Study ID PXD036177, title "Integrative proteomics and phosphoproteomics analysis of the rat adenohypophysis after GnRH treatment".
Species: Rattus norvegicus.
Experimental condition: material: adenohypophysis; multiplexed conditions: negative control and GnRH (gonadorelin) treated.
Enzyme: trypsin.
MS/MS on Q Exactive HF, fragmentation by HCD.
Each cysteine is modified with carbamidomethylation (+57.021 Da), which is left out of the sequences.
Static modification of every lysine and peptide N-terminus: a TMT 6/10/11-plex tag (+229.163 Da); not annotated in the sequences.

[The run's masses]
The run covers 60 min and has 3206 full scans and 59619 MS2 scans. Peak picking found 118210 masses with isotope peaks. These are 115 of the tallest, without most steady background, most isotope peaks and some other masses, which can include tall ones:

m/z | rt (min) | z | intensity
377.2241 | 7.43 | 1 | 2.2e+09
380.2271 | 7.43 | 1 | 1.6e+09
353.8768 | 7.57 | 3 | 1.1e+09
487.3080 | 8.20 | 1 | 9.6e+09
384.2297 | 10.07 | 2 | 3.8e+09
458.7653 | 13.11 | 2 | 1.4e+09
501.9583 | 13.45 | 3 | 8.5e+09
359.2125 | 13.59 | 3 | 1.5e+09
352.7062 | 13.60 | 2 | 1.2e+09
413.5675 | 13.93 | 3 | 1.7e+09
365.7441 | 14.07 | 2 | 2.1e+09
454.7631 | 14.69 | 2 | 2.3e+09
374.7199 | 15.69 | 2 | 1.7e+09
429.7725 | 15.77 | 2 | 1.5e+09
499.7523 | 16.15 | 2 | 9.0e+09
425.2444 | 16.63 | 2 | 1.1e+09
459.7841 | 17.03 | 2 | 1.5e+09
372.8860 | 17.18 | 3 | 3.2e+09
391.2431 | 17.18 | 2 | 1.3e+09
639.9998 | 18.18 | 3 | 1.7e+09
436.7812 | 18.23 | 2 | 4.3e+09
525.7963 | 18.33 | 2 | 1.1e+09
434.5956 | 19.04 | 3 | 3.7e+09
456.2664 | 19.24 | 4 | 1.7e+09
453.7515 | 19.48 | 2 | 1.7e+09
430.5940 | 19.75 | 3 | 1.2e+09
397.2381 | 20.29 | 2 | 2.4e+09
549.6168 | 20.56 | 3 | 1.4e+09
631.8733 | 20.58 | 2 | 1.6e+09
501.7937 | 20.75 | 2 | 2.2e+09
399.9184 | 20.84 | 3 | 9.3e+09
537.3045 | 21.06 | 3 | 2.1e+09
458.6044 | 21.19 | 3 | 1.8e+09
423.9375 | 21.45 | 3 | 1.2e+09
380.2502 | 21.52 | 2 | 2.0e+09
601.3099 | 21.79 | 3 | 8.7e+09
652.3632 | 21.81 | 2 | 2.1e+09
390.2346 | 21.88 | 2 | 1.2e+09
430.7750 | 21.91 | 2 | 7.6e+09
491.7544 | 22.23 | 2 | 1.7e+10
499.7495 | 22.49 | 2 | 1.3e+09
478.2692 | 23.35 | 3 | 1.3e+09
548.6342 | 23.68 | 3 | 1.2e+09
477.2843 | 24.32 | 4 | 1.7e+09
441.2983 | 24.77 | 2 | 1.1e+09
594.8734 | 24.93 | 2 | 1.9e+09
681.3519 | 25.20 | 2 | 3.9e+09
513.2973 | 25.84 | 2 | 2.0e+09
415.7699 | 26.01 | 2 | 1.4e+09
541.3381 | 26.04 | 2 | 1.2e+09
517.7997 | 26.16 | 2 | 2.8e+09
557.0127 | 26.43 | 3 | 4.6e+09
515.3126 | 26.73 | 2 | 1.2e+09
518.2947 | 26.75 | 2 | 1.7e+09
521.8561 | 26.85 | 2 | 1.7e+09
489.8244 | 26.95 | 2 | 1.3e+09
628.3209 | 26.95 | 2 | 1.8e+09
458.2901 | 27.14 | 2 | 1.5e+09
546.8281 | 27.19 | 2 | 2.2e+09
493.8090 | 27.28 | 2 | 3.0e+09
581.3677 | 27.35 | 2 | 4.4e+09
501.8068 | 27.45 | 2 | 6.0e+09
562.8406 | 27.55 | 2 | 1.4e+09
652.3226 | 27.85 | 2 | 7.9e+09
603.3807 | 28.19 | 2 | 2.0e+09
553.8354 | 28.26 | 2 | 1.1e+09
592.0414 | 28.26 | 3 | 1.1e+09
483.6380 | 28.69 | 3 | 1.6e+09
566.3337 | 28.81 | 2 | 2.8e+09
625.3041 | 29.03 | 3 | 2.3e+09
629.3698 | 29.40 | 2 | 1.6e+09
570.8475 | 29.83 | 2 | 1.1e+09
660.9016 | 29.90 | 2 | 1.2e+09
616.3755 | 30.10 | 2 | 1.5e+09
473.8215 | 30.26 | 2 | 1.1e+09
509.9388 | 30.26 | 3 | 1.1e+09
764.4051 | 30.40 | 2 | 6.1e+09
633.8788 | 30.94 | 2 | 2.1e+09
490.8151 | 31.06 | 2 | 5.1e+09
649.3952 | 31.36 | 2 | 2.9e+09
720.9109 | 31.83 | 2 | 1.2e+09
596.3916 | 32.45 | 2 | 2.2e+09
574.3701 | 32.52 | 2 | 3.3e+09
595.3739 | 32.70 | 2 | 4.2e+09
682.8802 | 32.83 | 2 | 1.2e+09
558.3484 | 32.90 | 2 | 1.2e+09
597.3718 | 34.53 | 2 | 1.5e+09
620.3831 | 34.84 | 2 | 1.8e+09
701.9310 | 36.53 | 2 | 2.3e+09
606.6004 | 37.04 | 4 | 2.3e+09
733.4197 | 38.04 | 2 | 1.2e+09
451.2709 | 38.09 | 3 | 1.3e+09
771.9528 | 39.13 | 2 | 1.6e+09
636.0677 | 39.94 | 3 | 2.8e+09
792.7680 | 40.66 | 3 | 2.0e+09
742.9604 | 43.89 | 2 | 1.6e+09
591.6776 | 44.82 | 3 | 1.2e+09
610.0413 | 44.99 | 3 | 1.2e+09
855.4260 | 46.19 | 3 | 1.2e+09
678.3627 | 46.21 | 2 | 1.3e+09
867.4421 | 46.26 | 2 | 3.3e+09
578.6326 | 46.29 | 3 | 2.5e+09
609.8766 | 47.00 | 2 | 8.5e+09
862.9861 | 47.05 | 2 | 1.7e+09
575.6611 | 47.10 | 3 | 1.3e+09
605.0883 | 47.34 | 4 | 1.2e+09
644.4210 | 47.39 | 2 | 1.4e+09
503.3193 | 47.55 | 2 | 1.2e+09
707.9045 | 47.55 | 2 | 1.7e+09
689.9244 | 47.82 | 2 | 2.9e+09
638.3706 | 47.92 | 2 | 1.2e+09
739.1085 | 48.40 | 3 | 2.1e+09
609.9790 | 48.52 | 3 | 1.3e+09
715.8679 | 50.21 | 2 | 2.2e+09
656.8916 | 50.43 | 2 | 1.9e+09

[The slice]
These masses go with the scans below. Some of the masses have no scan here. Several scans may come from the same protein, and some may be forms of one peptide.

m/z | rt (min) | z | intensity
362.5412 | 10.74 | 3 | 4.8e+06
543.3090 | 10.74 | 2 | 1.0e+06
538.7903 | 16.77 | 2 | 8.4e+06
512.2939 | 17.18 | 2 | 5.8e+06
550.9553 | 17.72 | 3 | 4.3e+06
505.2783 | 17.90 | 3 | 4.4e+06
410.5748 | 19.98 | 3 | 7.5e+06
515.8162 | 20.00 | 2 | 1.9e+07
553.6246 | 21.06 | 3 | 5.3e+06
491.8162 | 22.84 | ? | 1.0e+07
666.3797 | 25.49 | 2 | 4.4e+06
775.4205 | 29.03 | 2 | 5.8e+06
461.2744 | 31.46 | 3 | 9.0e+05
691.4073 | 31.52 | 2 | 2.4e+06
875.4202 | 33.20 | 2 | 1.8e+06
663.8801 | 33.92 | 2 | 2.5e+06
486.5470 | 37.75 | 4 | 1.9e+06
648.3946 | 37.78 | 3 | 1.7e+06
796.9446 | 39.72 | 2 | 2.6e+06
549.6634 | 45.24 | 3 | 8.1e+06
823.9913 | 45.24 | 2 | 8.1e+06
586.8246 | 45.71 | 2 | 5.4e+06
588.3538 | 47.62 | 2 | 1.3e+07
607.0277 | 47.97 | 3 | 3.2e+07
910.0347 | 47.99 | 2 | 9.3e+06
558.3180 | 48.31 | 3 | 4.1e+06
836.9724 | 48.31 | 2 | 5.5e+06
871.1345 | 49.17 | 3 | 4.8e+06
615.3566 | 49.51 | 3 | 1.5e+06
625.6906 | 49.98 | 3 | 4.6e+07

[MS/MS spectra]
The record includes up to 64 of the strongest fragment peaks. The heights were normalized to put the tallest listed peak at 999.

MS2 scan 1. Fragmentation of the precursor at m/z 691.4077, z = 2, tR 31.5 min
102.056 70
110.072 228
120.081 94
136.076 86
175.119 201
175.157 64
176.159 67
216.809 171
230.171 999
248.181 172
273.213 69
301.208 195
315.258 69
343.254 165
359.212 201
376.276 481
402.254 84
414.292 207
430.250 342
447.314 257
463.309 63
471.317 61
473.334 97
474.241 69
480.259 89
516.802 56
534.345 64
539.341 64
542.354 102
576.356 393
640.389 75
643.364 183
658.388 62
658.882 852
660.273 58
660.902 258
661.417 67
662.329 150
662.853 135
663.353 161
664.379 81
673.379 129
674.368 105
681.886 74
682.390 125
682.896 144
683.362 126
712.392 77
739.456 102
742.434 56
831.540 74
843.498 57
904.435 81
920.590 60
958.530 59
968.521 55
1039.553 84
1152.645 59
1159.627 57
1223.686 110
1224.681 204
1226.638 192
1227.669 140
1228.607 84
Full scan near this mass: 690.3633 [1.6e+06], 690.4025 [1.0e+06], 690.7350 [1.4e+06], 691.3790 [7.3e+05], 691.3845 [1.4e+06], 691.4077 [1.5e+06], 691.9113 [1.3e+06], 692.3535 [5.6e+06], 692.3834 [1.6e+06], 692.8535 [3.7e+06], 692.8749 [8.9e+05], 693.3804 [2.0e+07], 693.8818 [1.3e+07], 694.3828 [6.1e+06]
Annotation:
cleaved tag: 230.171
y1+: 376.276
b2+: 414.292
b4+: 643.364
b1+: 343.254
p-NH3++: 682.896
y4+: 739.456
immonium Y: 136.076
y7+: 1039.553
y3+: 640.389
a1+: 315.258
y2+: 539.341
b5+: 742.434
y6+: 968.521
Top hit: LANDVTYK (confident, 99%)

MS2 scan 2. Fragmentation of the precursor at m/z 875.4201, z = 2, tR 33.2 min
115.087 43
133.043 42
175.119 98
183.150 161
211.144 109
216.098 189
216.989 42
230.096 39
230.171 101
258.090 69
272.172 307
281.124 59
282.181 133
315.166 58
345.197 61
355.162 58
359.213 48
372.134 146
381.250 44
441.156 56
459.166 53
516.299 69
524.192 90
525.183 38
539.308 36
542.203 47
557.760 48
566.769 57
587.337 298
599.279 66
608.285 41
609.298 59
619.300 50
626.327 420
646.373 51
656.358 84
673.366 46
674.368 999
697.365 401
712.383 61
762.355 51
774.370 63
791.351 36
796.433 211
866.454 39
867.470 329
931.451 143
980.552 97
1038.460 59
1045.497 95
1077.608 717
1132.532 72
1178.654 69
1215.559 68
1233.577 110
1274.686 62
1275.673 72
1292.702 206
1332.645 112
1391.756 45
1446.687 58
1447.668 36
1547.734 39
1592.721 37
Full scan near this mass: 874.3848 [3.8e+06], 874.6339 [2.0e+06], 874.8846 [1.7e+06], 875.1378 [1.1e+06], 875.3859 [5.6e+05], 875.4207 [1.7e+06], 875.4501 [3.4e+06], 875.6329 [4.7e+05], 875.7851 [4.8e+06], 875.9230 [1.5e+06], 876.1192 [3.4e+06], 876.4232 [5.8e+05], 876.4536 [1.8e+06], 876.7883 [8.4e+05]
Annotation:
cleaved tag: 230.171
y1+: 175.119
y5+: 712.383
b8+: 1038.460
b1+: 359.213
y9++: 557.760
Top hit: EYGGEGTDFYQVR (unlikely, 30%); or none of these (likely, 70%)
Likely interfering peptide: ANTASPCNSTVNTPIAVAPQEPR, 3+, precursor 875.45. Ions: y2+ 272.172, b3+ 516.299, b4+ 587.337, y5+ 626.327, b5+ 674.368, y6+ 697.365, y7+ 796.433, y8+ 867.470, b7+ 931.451, y9+ 980.552, b8+ 1045.497, y10+ 1077.608, b9+ 1132.532, y11+ 1178.654, b10+ 1233.577, y12+ 1292.702, b11+ 1332.645, b12+ 1446.687, b13+ 1547.734

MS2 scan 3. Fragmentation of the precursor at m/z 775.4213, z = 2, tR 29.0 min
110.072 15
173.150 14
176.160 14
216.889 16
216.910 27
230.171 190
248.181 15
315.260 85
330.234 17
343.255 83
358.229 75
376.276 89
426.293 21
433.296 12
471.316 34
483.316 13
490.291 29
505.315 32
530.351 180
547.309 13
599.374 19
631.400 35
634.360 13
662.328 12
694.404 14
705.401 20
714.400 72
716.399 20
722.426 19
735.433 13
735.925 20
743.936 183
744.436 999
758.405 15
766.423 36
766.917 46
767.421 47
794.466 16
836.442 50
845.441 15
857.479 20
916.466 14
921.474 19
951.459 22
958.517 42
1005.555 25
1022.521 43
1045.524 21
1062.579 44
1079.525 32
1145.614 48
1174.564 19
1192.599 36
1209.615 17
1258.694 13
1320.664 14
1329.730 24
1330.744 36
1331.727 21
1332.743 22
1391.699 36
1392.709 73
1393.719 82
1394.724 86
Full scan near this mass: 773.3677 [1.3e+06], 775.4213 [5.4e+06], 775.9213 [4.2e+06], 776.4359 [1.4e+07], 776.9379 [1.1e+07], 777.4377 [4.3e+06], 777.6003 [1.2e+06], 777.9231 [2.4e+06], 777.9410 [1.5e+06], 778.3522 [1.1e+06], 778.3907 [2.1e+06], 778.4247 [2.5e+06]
Annotation:
cleaved tag: 230.171
y1+: 376.276
b1+: 358.229
b4+: 714.400
y5+: 836.442
p-NH3++ isotope: 767.421
p-NH3++: 766.917
p-H2O++: 766.423
y8+: 1192.599
b2+: 471.316
y7+: 1079.525
y2+: 505.315
y6+: 951.459
b7+: 1045.524
y4+: 705.401
b3+: 599.374
b8+: 1174.564
a1+: 330.234
b5+: 845.441
b6+: 916.466
y3+: 634.360
Top hit: QIQDMAEEK (confident, 99%)

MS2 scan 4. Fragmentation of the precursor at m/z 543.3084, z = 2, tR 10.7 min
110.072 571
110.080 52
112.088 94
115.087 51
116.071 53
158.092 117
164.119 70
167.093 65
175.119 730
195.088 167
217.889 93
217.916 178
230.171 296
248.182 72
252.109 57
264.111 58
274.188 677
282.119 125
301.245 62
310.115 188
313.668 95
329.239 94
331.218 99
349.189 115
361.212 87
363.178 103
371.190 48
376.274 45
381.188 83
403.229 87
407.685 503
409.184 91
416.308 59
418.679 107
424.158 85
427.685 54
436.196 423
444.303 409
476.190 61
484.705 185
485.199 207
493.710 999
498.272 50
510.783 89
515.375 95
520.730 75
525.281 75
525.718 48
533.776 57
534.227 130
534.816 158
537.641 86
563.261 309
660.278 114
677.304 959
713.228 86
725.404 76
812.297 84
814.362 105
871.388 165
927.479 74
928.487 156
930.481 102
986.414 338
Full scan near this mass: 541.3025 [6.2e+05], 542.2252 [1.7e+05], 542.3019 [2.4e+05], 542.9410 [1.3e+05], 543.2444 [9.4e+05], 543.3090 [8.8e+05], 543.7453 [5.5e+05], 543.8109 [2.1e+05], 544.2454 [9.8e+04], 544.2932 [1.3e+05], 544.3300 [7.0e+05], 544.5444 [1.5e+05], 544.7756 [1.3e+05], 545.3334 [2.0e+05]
Annotation:
y1+: 175.119
immonium H: 110.072
cleaved tag: 230.171
y1-NH3+: 158.092
b4++: 349.189
immonium R-NH3: 112.088
b1+: 361.212
y6+: 725.404
b2+: 498.272
Top hit: MHQAITR (probable, 90%)

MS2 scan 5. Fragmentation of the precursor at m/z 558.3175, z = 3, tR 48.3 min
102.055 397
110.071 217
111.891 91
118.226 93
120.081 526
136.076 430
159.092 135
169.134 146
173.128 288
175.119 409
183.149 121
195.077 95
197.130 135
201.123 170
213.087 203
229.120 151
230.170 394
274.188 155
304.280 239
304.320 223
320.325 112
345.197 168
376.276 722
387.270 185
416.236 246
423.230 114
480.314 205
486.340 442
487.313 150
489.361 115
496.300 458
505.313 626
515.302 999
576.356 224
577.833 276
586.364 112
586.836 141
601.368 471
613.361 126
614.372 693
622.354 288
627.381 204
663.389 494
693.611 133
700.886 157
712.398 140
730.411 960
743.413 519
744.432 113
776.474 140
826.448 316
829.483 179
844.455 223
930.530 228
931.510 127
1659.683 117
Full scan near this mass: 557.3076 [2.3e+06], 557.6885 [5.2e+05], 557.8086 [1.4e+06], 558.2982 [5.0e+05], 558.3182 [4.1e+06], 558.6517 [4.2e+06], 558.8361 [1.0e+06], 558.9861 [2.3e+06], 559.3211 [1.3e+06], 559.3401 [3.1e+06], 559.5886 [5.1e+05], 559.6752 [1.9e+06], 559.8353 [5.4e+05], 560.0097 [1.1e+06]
Annotation:
b3+: 515.302
y6+: 730.411
b4+: 614.372
b5+: 743.413
y5+: 601.368
y4+: 486.340
y1+: 175.119
immonium E: 102.055
cleaved tag: 230.170
b6-H2O+: 826.448
int TV-CO: 173.128
b2+: 416.236
y8+: 930.530
b6+: 844.455
y3+: 387.270
y7+: 829.483
int TV: 201.123
y2+: 274.188
int EV: 229.120
a3+: 487.313
y6-H2O+: 712.398
Top hit: GEVVETVEDVIVR (confident, 99%)

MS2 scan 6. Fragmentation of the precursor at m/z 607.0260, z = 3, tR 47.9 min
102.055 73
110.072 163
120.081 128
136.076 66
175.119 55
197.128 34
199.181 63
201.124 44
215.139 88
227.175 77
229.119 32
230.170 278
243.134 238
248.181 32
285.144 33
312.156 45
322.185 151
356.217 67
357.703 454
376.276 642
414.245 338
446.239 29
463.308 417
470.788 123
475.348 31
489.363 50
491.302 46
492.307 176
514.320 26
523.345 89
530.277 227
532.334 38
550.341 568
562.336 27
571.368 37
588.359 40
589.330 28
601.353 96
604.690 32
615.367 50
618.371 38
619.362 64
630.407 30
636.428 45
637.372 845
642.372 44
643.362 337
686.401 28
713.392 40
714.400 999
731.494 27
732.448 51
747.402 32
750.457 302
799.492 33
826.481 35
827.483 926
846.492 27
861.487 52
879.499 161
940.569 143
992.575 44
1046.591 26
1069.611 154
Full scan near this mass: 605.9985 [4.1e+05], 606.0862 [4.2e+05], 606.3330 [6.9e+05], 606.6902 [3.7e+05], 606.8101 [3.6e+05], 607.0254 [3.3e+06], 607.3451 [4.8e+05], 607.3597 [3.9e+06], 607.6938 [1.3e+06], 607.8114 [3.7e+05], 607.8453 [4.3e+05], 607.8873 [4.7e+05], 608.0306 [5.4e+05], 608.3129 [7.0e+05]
Annotation:
b5+: 714.400
b6+: 827.483
y4+: 637.372
y1+: 376.276
y3+: 550.341
y2+: 463.308
b4+: 643.362
y5+: 750.457
cleaved tag: 230.170
int LE: 243.134
b3+: 530.277
y6+: 879.499
b8+: 1069.611
b7+: 940.569
p-NH3+++: 601.353
int LE-CO: 215.139
int LL: 227.175
immonium E: 102.055
int LLE: 356.217
y4-H2O+: 619.362
int LL-CO: 199.181
y6-H2O+: 861.487
y5-H2O+: 732.448
a4+: 615.367
y7+: 992.575
int LS: 201.124
y3-H2O+: 532.334
a6+: 799.492
a5+: 686.401
Top hit: DANIALLELSSSK (confident, 99%)

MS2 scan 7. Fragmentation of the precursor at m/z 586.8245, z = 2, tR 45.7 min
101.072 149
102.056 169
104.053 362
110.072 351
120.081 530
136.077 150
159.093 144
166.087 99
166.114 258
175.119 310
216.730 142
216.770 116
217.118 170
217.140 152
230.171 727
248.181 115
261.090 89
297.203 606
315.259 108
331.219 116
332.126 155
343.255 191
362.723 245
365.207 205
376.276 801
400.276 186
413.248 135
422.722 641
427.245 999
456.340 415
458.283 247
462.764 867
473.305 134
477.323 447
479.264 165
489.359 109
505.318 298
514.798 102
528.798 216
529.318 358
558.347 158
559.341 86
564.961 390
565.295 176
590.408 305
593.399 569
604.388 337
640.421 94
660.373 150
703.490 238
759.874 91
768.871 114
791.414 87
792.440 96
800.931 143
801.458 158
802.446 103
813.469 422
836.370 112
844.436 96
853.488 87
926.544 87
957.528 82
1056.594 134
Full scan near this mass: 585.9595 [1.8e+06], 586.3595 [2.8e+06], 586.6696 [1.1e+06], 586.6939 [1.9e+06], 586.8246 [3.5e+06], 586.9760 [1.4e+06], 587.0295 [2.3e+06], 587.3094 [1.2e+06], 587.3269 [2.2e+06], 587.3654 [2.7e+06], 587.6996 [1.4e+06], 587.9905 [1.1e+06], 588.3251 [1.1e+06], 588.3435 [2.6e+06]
Annotation:
b5++: 427.245
b6++: 462.764
cleaved tag: 230.171
b3+: 593.399
b2+: 456.340
immonium M: 104.053
immonium H: 110.072
b4++: 362.723
b1+: 343.255
immonium E: 102.056
int MEA: 332.126
a1+: 315.259
b5+: 853.488
Top hit: ILHMEAVM (probable, 95%)

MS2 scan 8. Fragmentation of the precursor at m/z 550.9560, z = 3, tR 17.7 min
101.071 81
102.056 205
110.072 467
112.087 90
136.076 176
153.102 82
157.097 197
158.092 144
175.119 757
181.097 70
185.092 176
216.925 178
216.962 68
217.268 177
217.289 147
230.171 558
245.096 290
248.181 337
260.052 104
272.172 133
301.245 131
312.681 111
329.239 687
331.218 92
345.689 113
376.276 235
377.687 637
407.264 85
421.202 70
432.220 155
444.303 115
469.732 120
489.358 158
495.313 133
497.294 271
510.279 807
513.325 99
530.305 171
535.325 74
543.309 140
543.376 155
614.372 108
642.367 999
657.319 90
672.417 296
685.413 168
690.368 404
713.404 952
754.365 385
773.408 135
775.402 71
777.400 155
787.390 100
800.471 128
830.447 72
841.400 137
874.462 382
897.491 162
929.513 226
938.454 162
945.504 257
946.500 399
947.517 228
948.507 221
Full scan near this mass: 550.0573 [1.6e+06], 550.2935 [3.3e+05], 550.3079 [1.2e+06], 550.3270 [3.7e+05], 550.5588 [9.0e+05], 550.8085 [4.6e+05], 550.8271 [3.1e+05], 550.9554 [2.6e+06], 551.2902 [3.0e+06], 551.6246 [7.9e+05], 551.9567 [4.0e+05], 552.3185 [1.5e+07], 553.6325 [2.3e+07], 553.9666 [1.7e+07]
Annotation:
b4+: 642.367
b5+: 713.404
y4+: 510.279
y1+: 175.119
b1+: 329.239
y6++: 377.687
cleaved tag: 230.171
immonium H: 110.072
y6-CH4SO+: 690.368
y6+: 754.365
int PM(ox): 245.096
immonium E: 102.056
int PS-CO: 157.097
int PS: 185.092
a5+: 685.413
b7+: 897.491
y8+: 938.454
y7-CH4SO+: 777.400
y1-NH3+: 158.092
y7+: 841.400
b3-H2O+: 495.313
a1+: 301.245
y8++: 469.732
y6-CH4SO++: 345.689
a4+: 614.372
b3+: 513.325
immonium R-NH3: 112.087
y5+: 657.319
y7++: 421.202
Top hit: VPSEAPSPM(ox)PTHR (confident, 99%)

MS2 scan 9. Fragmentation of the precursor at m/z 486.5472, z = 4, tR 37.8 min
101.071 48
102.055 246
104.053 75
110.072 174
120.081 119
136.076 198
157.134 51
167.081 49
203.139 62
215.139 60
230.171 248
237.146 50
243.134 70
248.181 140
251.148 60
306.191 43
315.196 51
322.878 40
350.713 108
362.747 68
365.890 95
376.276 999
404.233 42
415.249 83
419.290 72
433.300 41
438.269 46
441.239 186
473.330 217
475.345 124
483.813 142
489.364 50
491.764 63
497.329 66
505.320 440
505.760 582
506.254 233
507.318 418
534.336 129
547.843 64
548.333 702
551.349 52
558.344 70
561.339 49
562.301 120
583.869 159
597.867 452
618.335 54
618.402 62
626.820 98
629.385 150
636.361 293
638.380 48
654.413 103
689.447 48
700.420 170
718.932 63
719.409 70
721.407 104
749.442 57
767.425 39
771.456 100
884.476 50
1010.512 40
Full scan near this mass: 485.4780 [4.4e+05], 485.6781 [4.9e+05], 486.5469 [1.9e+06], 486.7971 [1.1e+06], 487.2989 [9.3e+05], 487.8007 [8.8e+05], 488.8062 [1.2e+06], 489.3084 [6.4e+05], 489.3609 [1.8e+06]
Annotation:
y1+: 376.276
b5++: 548.333
b6++: 597.867
y2+: 507.318
y3+: 636.361
cleaved tag: 230.171
immonium E: 102.055
immonium H: 110.072
b4++: 483.813
b7++: 654.413
b5+++: 365.890
immonium M: 104.053
b3++: 419.290
int LE: 243.134
b2++: 362.747
b8++: 718.932
int LE-CO: 215.139
y4+: 749.442
b4+++: 322.878
Top hit: KHLEEVLEMK (confident, 99%)

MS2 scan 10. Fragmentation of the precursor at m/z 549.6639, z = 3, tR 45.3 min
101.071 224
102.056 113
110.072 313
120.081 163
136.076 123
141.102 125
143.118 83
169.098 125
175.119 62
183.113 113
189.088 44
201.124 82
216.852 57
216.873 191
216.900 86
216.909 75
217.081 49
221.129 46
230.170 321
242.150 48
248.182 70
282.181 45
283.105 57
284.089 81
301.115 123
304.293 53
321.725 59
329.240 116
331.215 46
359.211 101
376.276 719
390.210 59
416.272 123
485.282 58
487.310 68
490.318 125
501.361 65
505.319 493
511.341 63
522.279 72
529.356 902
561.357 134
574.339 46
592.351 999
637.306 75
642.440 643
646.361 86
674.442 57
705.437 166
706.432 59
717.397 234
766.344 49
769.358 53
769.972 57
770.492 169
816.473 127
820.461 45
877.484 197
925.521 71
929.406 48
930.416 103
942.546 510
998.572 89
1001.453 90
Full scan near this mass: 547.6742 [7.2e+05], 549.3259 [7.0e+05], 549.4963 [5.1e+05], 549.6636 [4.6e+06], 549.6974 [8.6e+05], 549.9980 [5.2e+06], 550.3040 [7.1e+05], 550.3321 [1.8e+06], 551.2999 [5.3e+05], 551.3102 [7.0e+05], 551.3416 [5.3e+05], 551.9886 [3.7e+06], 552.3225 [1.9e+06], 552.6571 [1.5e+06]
Annotation:
y3+: 592.351
b3+: 529.356
y1+: 376.276
b4+: 642.440
b7+: 942.546
y2+: 505.319
cleaved tag: 230.170
immonium Q: 101.071
y6+: 877.484
b5+: 770.492
y4+: 705.437
int QGD: 301.115
b2+: 416.272
b1+: 329.240
int SL-H2O: 183.113
immonium E: 102.056
int SL: 201.124
b7-NH3+: 925.521
y2-H2O+: 487.310
a3+: 501.361
b3-H2O+: 511.341
int SE: 217.081
int LQ: 242.150
y3-H2O+: 574.339
y5+: 820.461
int SE-CO: 189.088
Top hit: VSLLQGDLSEK (confident, 99%)

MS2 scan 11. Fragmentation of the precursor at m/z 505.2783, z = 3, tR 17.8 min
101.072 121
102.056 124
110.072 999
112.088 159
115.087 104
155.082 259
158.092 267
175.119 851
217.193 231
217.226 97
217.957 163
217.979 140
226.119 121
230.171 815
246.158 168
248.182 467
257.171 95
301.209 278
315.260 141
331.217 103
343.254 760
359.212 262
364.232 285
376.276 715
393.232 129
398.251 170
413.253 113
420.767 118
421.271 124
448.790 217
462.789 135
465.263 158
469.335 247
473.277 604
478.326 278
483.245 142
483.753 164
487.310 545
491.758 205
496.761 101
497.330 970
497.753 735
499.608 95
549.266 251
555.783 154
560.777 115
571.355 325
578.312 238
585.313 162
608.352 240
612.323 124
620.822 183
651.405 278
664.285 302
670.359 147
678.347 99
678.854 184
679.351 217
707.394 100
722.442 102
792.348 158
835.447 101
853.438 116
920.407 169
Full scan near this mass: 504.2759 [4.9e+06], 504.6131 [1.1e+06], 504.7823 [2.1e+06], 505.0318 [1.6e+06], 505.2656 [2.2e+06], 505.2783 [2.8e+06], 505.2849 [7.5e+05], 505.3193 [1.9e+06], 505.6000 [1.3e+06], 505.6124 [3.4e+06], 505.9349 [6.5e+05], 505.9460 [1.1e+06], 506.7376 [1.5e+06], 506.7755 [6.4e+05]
Annotation:
y1+: 175.119
cleaved tag: 230.171
y5+: 571.355
y6++: 364.232
y1-NH3+: 158.092
b1+: 359.212
y10++: 578.312
b9++: 620.822
b3+: 585.313
immonium R-NH3: 112.088
y8++: 465.263
b10++: 670.359
immonium E: 102.056
a1+: 331.217
p-NH3+++: 499.608
Top hit: EPESDRPSLVR (confident, 99%)

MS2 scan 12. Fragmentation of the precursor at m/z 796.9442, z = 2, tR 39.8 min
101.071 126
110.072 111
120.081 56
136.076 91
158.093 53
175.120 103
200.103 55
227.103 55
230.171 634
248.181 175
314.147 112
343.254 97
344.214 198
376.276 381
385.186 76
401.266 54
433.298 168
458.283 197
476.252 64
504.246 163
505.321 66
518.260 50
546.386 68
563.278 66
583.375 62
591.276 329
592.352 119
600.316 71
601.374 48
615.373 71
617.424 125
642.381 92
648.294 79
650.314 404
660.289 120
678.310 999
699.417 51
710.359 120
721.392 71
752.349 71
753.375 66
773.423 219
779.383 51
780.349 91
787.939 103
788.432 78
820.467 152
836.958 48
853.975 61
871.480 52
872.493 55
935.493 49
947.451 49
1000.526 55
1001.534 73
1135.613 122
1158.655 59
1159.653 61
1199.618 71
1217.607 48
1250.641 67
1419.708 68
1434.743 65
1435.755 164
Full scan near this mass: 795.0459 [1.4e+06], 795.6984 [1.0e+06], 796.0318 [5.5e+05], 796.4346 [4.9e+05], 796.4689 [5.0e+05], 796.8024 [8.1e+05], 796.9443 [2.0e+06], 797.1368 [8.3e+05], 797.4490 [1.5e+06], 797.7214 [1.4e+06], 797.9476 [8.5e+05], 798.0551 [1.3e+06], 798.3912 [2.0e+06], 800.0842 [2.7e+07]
Annotation:
cleaved tag: 230.171
y1+: 376.276
b5+: 773.423
b2+: 458.283
y5+: 820.467
y8+: 1135.613
y3+: 592.352
p-H2O++: 787.939
b1+: 343.254
p-NH3++: 788.432
b7+: 1001.534
y4+: 721.392
b9-H2O+: 1199.618
y9+: 1250.641
y2+: 505.321
b6+: 872.493
y6+: 935.493
b9+: 1217.607
Top hit: LDSLDVESEK (confident, 99%)

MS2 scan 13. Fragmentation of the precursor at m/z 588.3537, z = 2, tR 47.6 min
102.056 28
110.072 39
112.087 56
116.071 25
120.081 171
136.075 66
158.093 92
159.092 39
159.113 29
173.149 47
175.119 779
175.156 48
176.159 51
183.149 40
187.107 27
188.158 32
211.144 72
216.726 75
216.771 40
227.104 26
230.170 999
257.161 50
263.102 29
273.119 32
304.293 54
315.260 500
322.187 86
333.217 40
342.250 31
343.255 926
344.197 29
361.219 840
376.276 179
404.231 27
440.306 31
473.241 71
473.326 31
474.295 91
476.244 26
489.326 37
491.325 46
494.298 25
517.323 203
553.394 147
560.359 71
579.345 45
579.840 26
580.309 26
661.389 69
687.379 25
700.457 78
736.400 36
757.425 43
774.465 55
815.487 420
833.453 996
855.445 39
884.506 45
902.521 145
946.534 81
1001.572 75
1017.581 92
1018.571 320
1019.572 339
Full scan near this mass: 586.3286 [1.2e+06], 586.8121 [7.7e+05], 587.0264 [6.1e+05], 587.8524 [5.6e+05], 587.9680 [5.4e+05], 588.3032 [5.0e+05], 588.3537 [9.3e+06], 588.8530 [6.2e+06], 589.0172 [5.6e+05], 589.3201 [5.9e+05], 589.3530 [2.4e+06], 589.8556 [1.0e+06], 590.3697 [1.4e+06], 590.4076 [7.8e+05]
Annotation:
cleaved tag: 230.170
y7+: 833.453
b1+: 343.255
y3+: 361.219
y1+: 175.119
a1+: 315.260
b5+: 815.487
immonium F: 120.081
b3+: 553.394
b6+: 902.521
y1-NH3+: 158.093
b4+: 700.457
int PL: 211.144
int PLFD: 473.241
immonium R-NH3: 112.087
y2-NH3+: 257.161
b6-H2O+: 884.506
p-H2O++: 579.345
int PL-CO: 183.149
y6+: 736.400
b2+: 440.306
int FD: 263.102
y3-NH3+: 344.197
int SV-CO: 159.113
int SV: 187.107
y4+: 476.244
p-NH3++: 579.840
Top hit: LPLFDSVR (confident, 99%)

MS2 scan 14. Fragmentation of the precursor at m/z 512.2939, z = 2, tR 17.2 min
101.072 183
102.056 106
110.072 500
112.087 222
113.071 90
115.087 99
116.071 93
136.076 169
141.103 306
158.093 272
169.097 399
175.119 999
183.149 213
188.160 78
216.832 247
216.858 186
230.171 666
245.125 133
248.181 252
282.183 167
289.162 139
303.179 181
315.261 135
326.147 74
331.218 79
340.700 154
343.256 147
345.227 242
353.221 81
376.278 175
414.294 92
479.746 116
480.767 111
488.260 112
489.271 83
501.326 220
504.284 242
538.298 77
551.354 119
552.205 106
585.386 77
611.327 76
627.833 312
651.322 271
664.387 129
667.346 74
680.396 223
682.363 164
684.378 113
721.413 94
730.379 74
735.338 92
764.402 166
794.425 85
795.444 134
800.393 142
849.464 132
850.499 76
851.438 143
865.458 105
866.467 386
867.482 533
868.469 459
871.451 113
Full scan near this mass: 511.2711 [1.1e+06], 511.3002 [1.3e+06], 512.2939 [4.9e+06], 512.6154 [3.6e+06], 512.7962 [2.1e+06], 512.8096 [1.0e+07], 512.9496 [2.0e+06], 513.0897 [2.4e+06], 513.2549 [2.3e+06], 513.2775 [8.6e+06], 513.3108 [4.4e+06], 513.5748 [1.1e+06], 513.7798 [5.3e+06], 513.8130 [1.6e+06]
Annotation:
y1+: 175.119
cleaved tag: 230.171
y1-NH3+: 158.093
immonium R-NH3: 112.087
b3+: 501.326
immonium Q: 101.072
y2+: 303.179
immonium Y: 136.076
b6+: 849.464
b4+: 664.387
b5+: 721.413
b1+: 331.218
Top hit: TGLYGQR (probable, 95%)

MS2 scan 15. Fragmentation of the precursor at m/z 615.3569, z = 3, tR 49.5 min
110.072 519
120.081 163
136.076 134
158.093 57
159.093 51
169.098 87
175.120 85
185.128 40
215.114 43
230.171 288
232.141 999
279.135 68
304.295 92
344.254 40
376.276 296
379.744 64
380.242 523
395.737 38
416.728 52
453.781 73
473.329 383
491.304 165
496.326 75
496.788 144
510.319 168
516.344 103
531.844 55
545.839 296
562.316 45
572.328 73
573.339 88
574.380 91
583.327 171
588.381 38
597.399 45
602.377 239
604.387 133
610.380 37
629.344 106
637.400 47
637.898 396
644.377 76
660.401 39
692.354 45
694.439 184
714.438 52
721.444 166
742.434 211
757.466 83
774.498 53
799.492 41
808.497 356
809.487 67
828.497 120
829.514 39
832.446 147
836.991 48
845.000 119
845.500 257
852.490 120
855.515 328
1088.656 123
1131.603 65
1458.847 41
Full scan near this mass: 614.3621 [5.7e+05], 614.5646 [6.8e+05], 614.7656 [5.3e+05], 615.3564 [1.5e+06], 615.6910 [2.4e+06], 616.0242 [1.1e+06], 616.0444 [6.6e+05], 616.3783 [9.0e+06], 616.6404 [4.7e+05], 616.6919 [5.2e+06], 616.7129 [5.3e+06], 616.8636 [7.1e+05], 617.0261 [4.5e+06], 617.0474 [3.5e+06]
Annotation:
immonium H: 110.072
y2+: 473.329
b7+: 855.515
y1+: 376.276
cleaved tag: 230.171
b6+: 742.434
y4+: 721.444
immonium F: 120.081
b8++: 496.788
y5+: 852.490
b5+: 629.344
y3+: 574.380
b4+: 572.328
a6+: 714.438
b9++: 562.316
Top hit: GAVDGILHMFTPK (confident, 99%)

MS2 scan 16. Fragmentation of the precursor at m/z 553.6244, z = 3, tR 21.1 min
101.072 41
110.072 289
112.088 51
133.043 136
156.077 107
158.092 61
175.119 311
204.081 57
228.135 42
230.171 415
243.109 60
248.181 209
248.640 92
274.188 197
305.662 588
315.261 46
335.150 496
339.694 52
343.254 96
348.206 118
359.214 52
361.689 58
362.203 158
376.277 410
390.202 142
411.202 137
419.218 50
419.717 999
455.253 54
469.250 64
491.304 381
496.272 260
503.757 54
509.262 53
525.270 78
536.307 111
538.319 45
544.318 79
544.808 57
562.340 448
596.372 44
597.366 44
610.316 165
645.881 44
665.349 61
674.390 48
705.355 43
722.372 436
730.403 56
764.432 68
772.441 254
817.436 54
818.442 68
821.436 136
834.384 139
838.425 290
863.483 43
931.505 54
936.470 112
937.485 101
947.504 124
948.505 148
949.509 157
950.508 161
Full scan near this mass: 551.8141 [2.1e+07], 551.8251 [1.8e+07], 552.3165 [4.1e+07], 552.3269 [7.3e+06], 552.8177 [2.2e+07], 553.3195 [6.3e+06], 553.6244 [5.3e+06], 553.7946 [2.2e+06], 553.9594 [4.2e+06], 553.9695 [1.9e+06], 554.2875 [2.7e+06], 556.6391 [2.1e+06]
Annotation:
b5++: 419.717
b3++: 305.662
y3+: 562.340
y4+: 722.372
cleaved tag: 230.171
y1+: 376.277
y2+: 491.304
b5+: 838.425
immonium H: 110.072
b2+: 496.272
b3+: 610.316
b4++: 362.203
b5-NH3++: 411.202
immonium C(cam): 133.043
y5+: 821.436
y6+: 936.470
b6+: 937.485
b2++: 248.640
b6++: 469.250
y4++: 361.689
b1+: 359.214
int NL: 228.135
Top hit: EHNLDVCADK (confident, 99%)

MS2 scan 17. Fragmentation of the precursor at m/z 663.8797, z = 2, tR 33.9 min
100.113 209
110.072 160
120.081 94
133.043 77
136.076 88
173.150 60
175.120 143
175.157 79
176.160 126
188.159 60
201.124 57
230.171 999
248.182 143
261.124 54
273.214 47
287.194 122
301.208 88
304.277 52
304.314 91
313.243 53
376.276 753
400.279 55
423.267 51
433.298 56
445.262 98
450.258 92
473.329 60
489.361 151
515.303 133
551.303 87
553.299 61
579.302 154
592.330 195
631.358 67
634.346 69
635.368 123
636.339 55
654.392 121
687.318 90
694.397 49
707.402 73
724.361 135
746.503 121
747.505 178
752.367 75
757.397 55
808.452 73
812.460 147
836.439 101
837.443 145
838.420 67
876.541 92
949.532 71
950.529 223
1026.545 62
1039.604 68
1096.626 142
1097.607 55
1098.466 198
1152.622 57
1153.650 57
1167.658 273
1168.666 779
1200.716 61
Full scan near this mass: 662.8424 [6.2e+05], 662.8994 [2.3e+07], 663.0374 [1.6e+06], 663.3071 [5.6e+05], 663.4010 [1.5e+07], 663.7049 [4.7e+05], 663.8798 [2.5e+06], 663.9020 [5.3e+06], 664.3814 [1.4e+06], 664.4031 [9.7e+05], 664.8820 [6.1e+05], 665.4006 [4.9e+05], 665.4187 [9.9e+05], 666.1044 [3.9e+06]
Annotation:
cleaved tag: 230.171
y1+: 376.276
y2+: 489.361
y4+: 812.460
b3+: 515.303
b1+: 301.208
immonium Y: 136.076
immonium C(cam): 133.043
y6+: 1026.545
b2+: 400.279
a1+: 273.214
Top hit: AVDCYLK (probable, 90%)

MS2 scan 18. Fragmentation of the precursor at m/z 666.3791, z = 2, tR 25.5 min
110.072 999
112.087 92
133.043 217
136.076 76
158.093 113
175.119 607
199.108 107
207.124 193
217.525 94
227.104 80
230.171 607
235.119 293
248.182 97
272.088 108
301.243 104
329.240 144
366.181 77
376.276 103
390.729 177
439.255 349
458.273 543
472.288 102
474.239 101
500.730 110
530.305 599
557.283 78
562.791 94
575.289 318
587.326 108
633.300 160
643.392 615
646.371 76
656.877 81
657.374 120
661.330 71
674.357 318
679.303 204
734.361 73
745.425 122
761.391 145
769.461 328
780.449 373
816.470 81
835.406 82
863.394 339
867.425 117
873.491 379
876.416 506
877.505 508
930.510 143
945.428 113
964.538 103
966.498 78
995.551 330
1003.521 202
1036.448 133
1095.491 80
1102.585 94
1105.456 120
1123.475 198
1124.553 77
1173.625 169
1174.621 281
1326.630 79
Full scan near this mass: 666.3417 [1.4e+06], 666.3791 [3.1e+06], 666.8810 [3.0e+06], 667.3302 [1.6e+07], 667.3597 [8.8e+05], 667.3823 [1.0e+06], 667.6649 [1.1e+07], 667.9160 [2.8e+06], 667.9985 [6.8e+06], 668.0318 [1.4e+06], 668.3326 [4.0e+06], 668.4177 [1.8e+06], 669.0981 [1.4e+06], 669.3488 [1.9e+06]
Annotation:
cleaved tag: 230.171
y1+: 175.119
y9+: 1003.521
b1+: 329.240
b7+: 930.510
b5+: 745.425
p-H2O++: 657.374
y1-NH3+: 158.093
y5+: 587.326
a1+: 301.243
immonium R-NH3: 112.087
b6+: 816.470
Top hit: VSLSEANVQR (probable, 90%)
Likely interfering peptide: DETVSDCSPHIANIGR, 3+, precursor 667.33. Ions: b2+ 474.239, y5+ 530.305, b3+ 575.289, y6+ 643.392, b4+ 674.357, b5+ 761.391, y7+ 780.449, b6+ 876.416, y8+ 877.505, y9+ 964.538, b7+ 1036.448, b8+ 1123.475, y12+ 1326.630

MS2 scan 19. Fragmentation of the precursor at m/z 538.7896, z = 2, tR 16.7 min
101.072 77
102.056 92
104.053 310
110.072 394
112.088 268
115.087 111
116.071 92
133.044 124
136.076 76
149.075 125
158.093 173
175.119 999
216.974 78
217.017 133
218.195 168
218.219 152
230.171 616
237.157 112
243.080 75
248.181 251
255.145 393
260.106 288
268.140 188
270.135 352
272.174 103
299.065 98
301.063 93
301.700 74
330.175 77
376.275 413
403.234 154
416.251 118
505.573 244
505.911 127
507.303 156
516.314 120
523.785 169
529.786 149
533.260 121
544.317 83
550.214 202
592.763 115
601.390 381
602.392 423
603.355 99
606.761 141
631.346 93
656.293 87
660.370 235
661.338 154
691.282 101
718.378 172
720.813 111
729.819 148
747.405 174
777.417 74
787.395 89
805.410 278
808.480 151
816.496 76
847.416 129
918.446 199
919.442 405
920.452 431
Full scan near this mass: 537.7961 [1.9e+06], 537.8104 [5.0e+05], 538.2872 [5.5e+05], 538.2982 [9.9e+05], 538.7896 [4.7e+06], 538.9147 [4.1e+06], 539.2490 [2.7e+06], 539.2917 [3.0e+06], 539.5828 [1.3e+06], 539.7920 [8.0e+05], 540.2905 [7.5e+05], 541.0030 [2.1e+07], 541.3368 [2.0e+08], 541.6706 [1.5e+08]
Annotation:
y1+: 175.119
cleaved tag: 230.171
y2-NH3+: 255.145
b5+: 805.410
immonium R-NH3: 112.088
y1-NH3+: 158.093
b4+: 718.378
y6+: 661.338
p-H2O++: 529.786
y5+: 533.260
a2+: 516.314
b1+: 416.251
y2+: 272.174
a3+: 603.355
b3+: 631.346
b5-H2O+: 787.395
b2+: 544.317
immonium Q: 101.072
a5+: 777.417
Top hit: WQSSSPR (confident, 98%)

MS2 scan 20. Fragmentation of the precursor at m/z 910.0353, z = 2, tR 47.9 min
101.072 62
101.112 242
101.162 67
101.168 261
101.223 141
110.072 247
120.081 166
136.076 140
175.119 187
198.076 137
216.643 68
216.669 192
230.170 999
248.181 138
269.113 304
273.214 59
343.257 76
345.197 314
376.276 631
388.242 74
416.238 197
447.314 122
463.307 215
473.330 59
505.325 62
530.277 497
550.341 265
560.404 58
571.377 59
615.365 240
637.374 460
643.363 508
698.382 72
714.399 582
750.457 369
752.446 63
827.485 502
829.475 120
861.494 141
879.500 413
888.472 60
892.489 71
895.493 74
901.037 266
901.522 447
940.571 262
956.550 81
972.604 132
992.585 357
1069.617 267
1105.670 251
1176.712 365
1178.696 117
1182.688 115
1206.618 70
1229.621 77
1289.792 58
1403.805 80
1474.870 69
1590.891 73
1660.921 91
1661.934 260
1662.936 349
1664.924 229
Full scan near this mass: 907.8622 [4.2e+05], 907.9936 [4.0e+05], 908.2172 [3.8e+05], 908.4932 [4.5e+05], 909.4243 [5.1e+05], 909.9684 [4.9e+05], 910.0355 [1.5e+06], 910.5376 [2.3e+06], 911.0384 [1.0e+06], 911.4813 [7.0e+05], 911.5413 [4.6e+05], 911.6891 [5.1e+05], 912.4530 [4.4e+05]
The same neutral mass as scan 6, at another charge and at about the same time. Recurring here: scan 6's b8+, y1+, y2+, y3+, y4+, y5+, y6+ and y7+.
Annotation:
cleaved tag: 230.170
y1+: 376.276
b5+: 714.399
b4+: 643.363
b6+: 827.485
b3+: 530.277
y4+: 637.374
p-NH3++: 901.522
y6+: 879.500
y5+: 750.457
y9+: 1176.712
y7+: 992.585
b1+: 345.197
b8+: 1069.617
p-H2O++: 901.037
y3+: 550.341
b7+: 940.571
y8+: 1105.670
a4+: 615.365
y2+: 463.307
b2+: 416.238
y6-H2O+: 861.494
b9+: 1182.688
a2+: 388.242
y12+: 1474.870
y10+: 1289.792
Top hit: DANIALLELSSSK (confident, 99%)

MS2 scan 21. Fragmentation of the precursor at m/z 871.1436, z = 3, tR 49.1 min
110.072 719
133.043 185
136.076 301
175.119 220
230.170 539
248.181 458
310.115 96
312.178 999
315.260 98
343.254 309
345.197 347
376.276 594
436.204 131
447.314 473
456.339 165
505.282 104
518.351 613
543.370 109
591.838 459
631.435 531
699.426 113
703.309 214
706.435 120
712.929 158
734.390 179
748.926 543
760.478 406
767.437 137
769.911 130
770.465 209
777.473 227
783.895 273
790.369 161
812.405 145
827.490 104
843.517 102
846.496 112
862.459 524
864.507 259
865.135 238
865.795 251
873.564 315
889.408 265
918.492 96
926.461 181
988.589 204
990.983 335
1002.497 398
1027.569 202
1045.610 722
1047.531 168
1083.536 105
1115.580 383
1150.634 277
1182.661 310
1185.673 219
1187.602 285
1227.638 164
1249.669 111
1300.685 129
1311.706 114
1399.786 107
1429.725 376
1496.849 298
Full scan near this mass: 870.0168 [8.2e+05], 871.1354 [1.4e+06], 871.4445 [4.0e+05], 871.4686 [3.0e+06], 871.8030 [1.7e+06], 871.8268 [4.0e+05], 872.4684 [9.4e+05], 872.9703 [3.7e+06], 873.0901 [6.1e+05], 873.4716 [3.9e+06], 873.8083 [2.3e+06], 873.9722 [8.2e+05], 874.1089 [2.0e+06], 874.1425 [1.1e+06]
Annotation: -
Top hit: not identified

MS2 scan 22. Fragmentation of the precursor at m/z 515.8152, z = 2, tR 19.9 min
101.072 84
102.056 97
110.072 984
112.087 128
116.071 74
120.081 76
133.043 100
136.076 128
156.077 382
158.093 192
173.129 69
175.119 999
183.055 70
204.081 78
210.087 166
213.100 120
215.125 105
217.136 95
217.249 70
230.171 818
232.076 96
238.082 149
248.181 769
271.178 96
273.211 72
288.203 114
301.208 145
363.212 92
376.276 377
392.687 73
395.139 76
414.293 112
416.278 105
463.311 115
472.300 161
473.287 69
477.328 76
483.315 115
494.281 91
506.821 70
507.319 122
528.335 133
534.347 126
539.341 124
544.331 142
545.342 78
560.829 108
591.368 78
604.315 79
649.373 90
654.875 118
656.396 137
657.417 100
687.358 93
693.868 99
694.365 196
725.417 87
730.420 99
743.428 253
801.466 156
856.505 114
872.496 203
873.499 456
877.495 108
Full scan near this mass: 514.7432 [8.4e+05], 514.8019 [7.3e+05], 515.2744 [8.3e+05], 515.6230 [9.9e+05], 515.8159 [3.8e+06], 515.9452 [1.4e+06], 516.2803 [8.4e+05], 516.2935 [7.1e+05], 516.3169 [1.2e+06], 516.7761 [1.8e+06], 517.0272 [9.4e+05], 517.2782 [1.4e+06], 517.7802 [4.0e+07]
Annotation:
y1+: 175.119
cleaved tag: 230.171
b5+: 743.428
y1-NH3+: 158.093
b1+: 301.208
b4+: 656.396
b3+: 528.335
immonium R-NH3: 112.087
y2+: 288.203
b6+: 856.505
b2+: 414.293
y6+: 730.420
y2-NH3+: 271.178
b5-H2O+: 725.417
immonium Q: 101.072
a1+: 273.211
Top hit: ALNQSLR (confident, 98%)

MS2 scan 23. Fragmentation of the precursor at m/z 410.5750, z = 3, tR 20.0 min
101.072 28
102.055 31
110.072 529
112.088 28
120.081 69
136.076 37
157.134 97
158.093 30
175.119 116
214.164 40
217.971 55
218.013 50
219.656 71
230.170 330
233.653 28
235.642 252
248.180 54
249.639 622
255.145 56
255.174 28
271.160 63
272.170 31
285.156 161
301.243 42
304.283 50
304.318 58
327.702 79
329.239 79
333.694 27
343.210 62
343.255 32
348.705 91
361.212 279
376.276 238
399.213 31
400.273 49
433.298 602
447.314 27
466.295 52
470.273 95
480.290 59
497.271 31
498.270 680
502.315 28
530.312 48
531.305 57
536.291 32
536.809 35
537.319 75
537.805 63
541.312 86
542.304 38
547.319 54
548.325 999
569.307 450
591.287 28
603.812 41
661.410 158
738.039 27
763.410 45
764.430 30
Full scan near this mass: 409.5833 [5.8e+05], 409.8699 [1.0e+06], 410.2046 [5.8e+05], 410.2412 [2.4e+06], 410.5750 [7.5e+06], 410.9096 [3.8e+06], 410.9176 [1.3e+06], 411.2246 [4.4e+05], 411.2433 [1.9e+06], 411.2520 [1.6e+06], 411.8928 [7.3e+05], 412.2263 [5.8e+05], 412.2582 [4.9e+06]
Annotation:
b2+: 498.270
b2++: 249.639
immonium H: 110.072
b3+: 569.307
cleaved tag: 230.170
b1+: 361.212
y1+: 376.276
b3++: 285.156
y4+: 661.410
a2+: 470.273
a3+: 541.312
immonium E: 102.055
Top hit: MHAEGVK (possible, 40%); or none of these (possible, 60%)

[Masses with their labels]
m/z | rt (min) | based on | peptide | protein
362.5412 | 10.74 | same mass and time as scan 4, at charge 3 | MHQAITR | Ighmbp2
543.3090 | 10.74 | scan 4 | MHQAITR | Ighmbp2
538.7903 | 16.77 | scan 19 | WQSSSPR | Ints1
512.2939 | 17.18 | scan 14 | TGLYGQR | Ighmbp2
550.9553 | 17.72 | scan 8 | VPSEAPSPM(ox)PTHR | Slc6a17
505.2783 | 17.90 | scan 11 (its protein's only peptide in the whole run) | EPESDRPSLVR | Eif4enif1 (rests on one peptide)
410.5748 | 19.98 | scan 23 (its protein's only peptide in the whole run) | MHAEGVK (only a guess) | Tmprss9l1, if the peptide is right (rests on one peptide)
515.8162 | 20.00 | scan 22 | ALNQSLR | Ints1
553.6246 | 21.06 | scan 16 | EHNLDVCADK | Cybb
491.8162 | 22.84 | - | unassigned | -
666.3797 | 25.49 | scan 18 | VSLSEANVQR | Kbtbd7
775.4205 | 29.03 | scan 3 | QIQDMAEEK | Erc1
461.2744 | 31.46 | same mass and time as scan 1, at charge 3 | LANDVTYK | Ighmbp2
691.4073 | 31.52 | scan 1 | LANDVTYK | Ighmbp2
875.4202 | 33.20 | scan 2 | EYGGEGTDFYQVR (only a guess) | Ift172, if the peptide is right
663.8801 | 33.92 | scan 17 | AVDCYLK | Ift172
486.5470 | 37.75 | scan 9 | KHLEEVLEMK | Erc1
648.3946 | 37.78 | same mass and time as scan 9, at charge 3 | KHLEEVLEMK | Erc1
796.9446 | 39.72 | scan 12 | LDSLDVESEK | Kbtbd7
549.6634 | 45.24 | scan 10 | VSLLQGDLSEK | Erc1
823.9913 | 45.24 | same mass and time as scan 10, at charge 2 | VSLLQGDLSEK | Erc1
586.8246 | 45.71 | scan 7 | ILHMEAVM | Ints1
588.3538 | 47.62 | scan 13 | LPLFDSVR | Ints1
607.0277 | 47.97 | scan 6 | DANIALLELSSSK | Erc1
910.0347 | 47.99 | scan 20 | DANIALLELSSSK | Erc1
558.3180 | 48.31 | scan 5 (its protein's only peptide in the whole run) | GEVVETVEDVIVR | Brd8 (rests on one peptide)
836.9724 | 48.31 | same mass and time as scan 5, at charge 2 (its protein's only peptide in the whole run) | GEVVETVEDVIVR | Brd8 (rests on one peptide)
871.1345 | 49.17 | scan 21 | unassigned | -
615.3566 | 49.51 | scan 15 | GAVDGILHMFTPK | Slc6a17
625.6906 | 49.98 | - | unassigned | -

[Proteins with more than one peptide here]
- Scans 1, 4 and 14: 3 peptides of DNA-binding protein SMUBP-2 (Ighmbp2, Q9EQN5). These scans cover residues 57-63, 138-145 and 443-449 of its 988 residues.
- Scans 3, 6, 9, 10 and 20: 4 peptides of ELKS/Rab6-interacting/CAST family member 1 (Erc1, Q811U3). These scans cover residues 516-524, 633-643, 850-859 and 871-883 of its 948 residues.
- Scans 7, 13, 19 and 22: 4 peptides of Integrator complex subunit 1 (Ints1, F1M8D7). These scans cover residues 884-890, 1065-1072, 1397-1403 and 2214-2221 of its 2221 residues.
- Scans 8 and 15: 2 peptides of Sodium-dependent neutral amino acid transporter SLC6A17 (Slc6a17, P31662). These scans cover residues 276-288 and 680-692 of its 727 residues.
- Scans 12 and 18: 2 peptides of Kelch repeat and BTB domain containing 7 (Kbtbd7, A0A8I6AT07). These scans cover residues 134-143 and 228-237 of its 690 residues.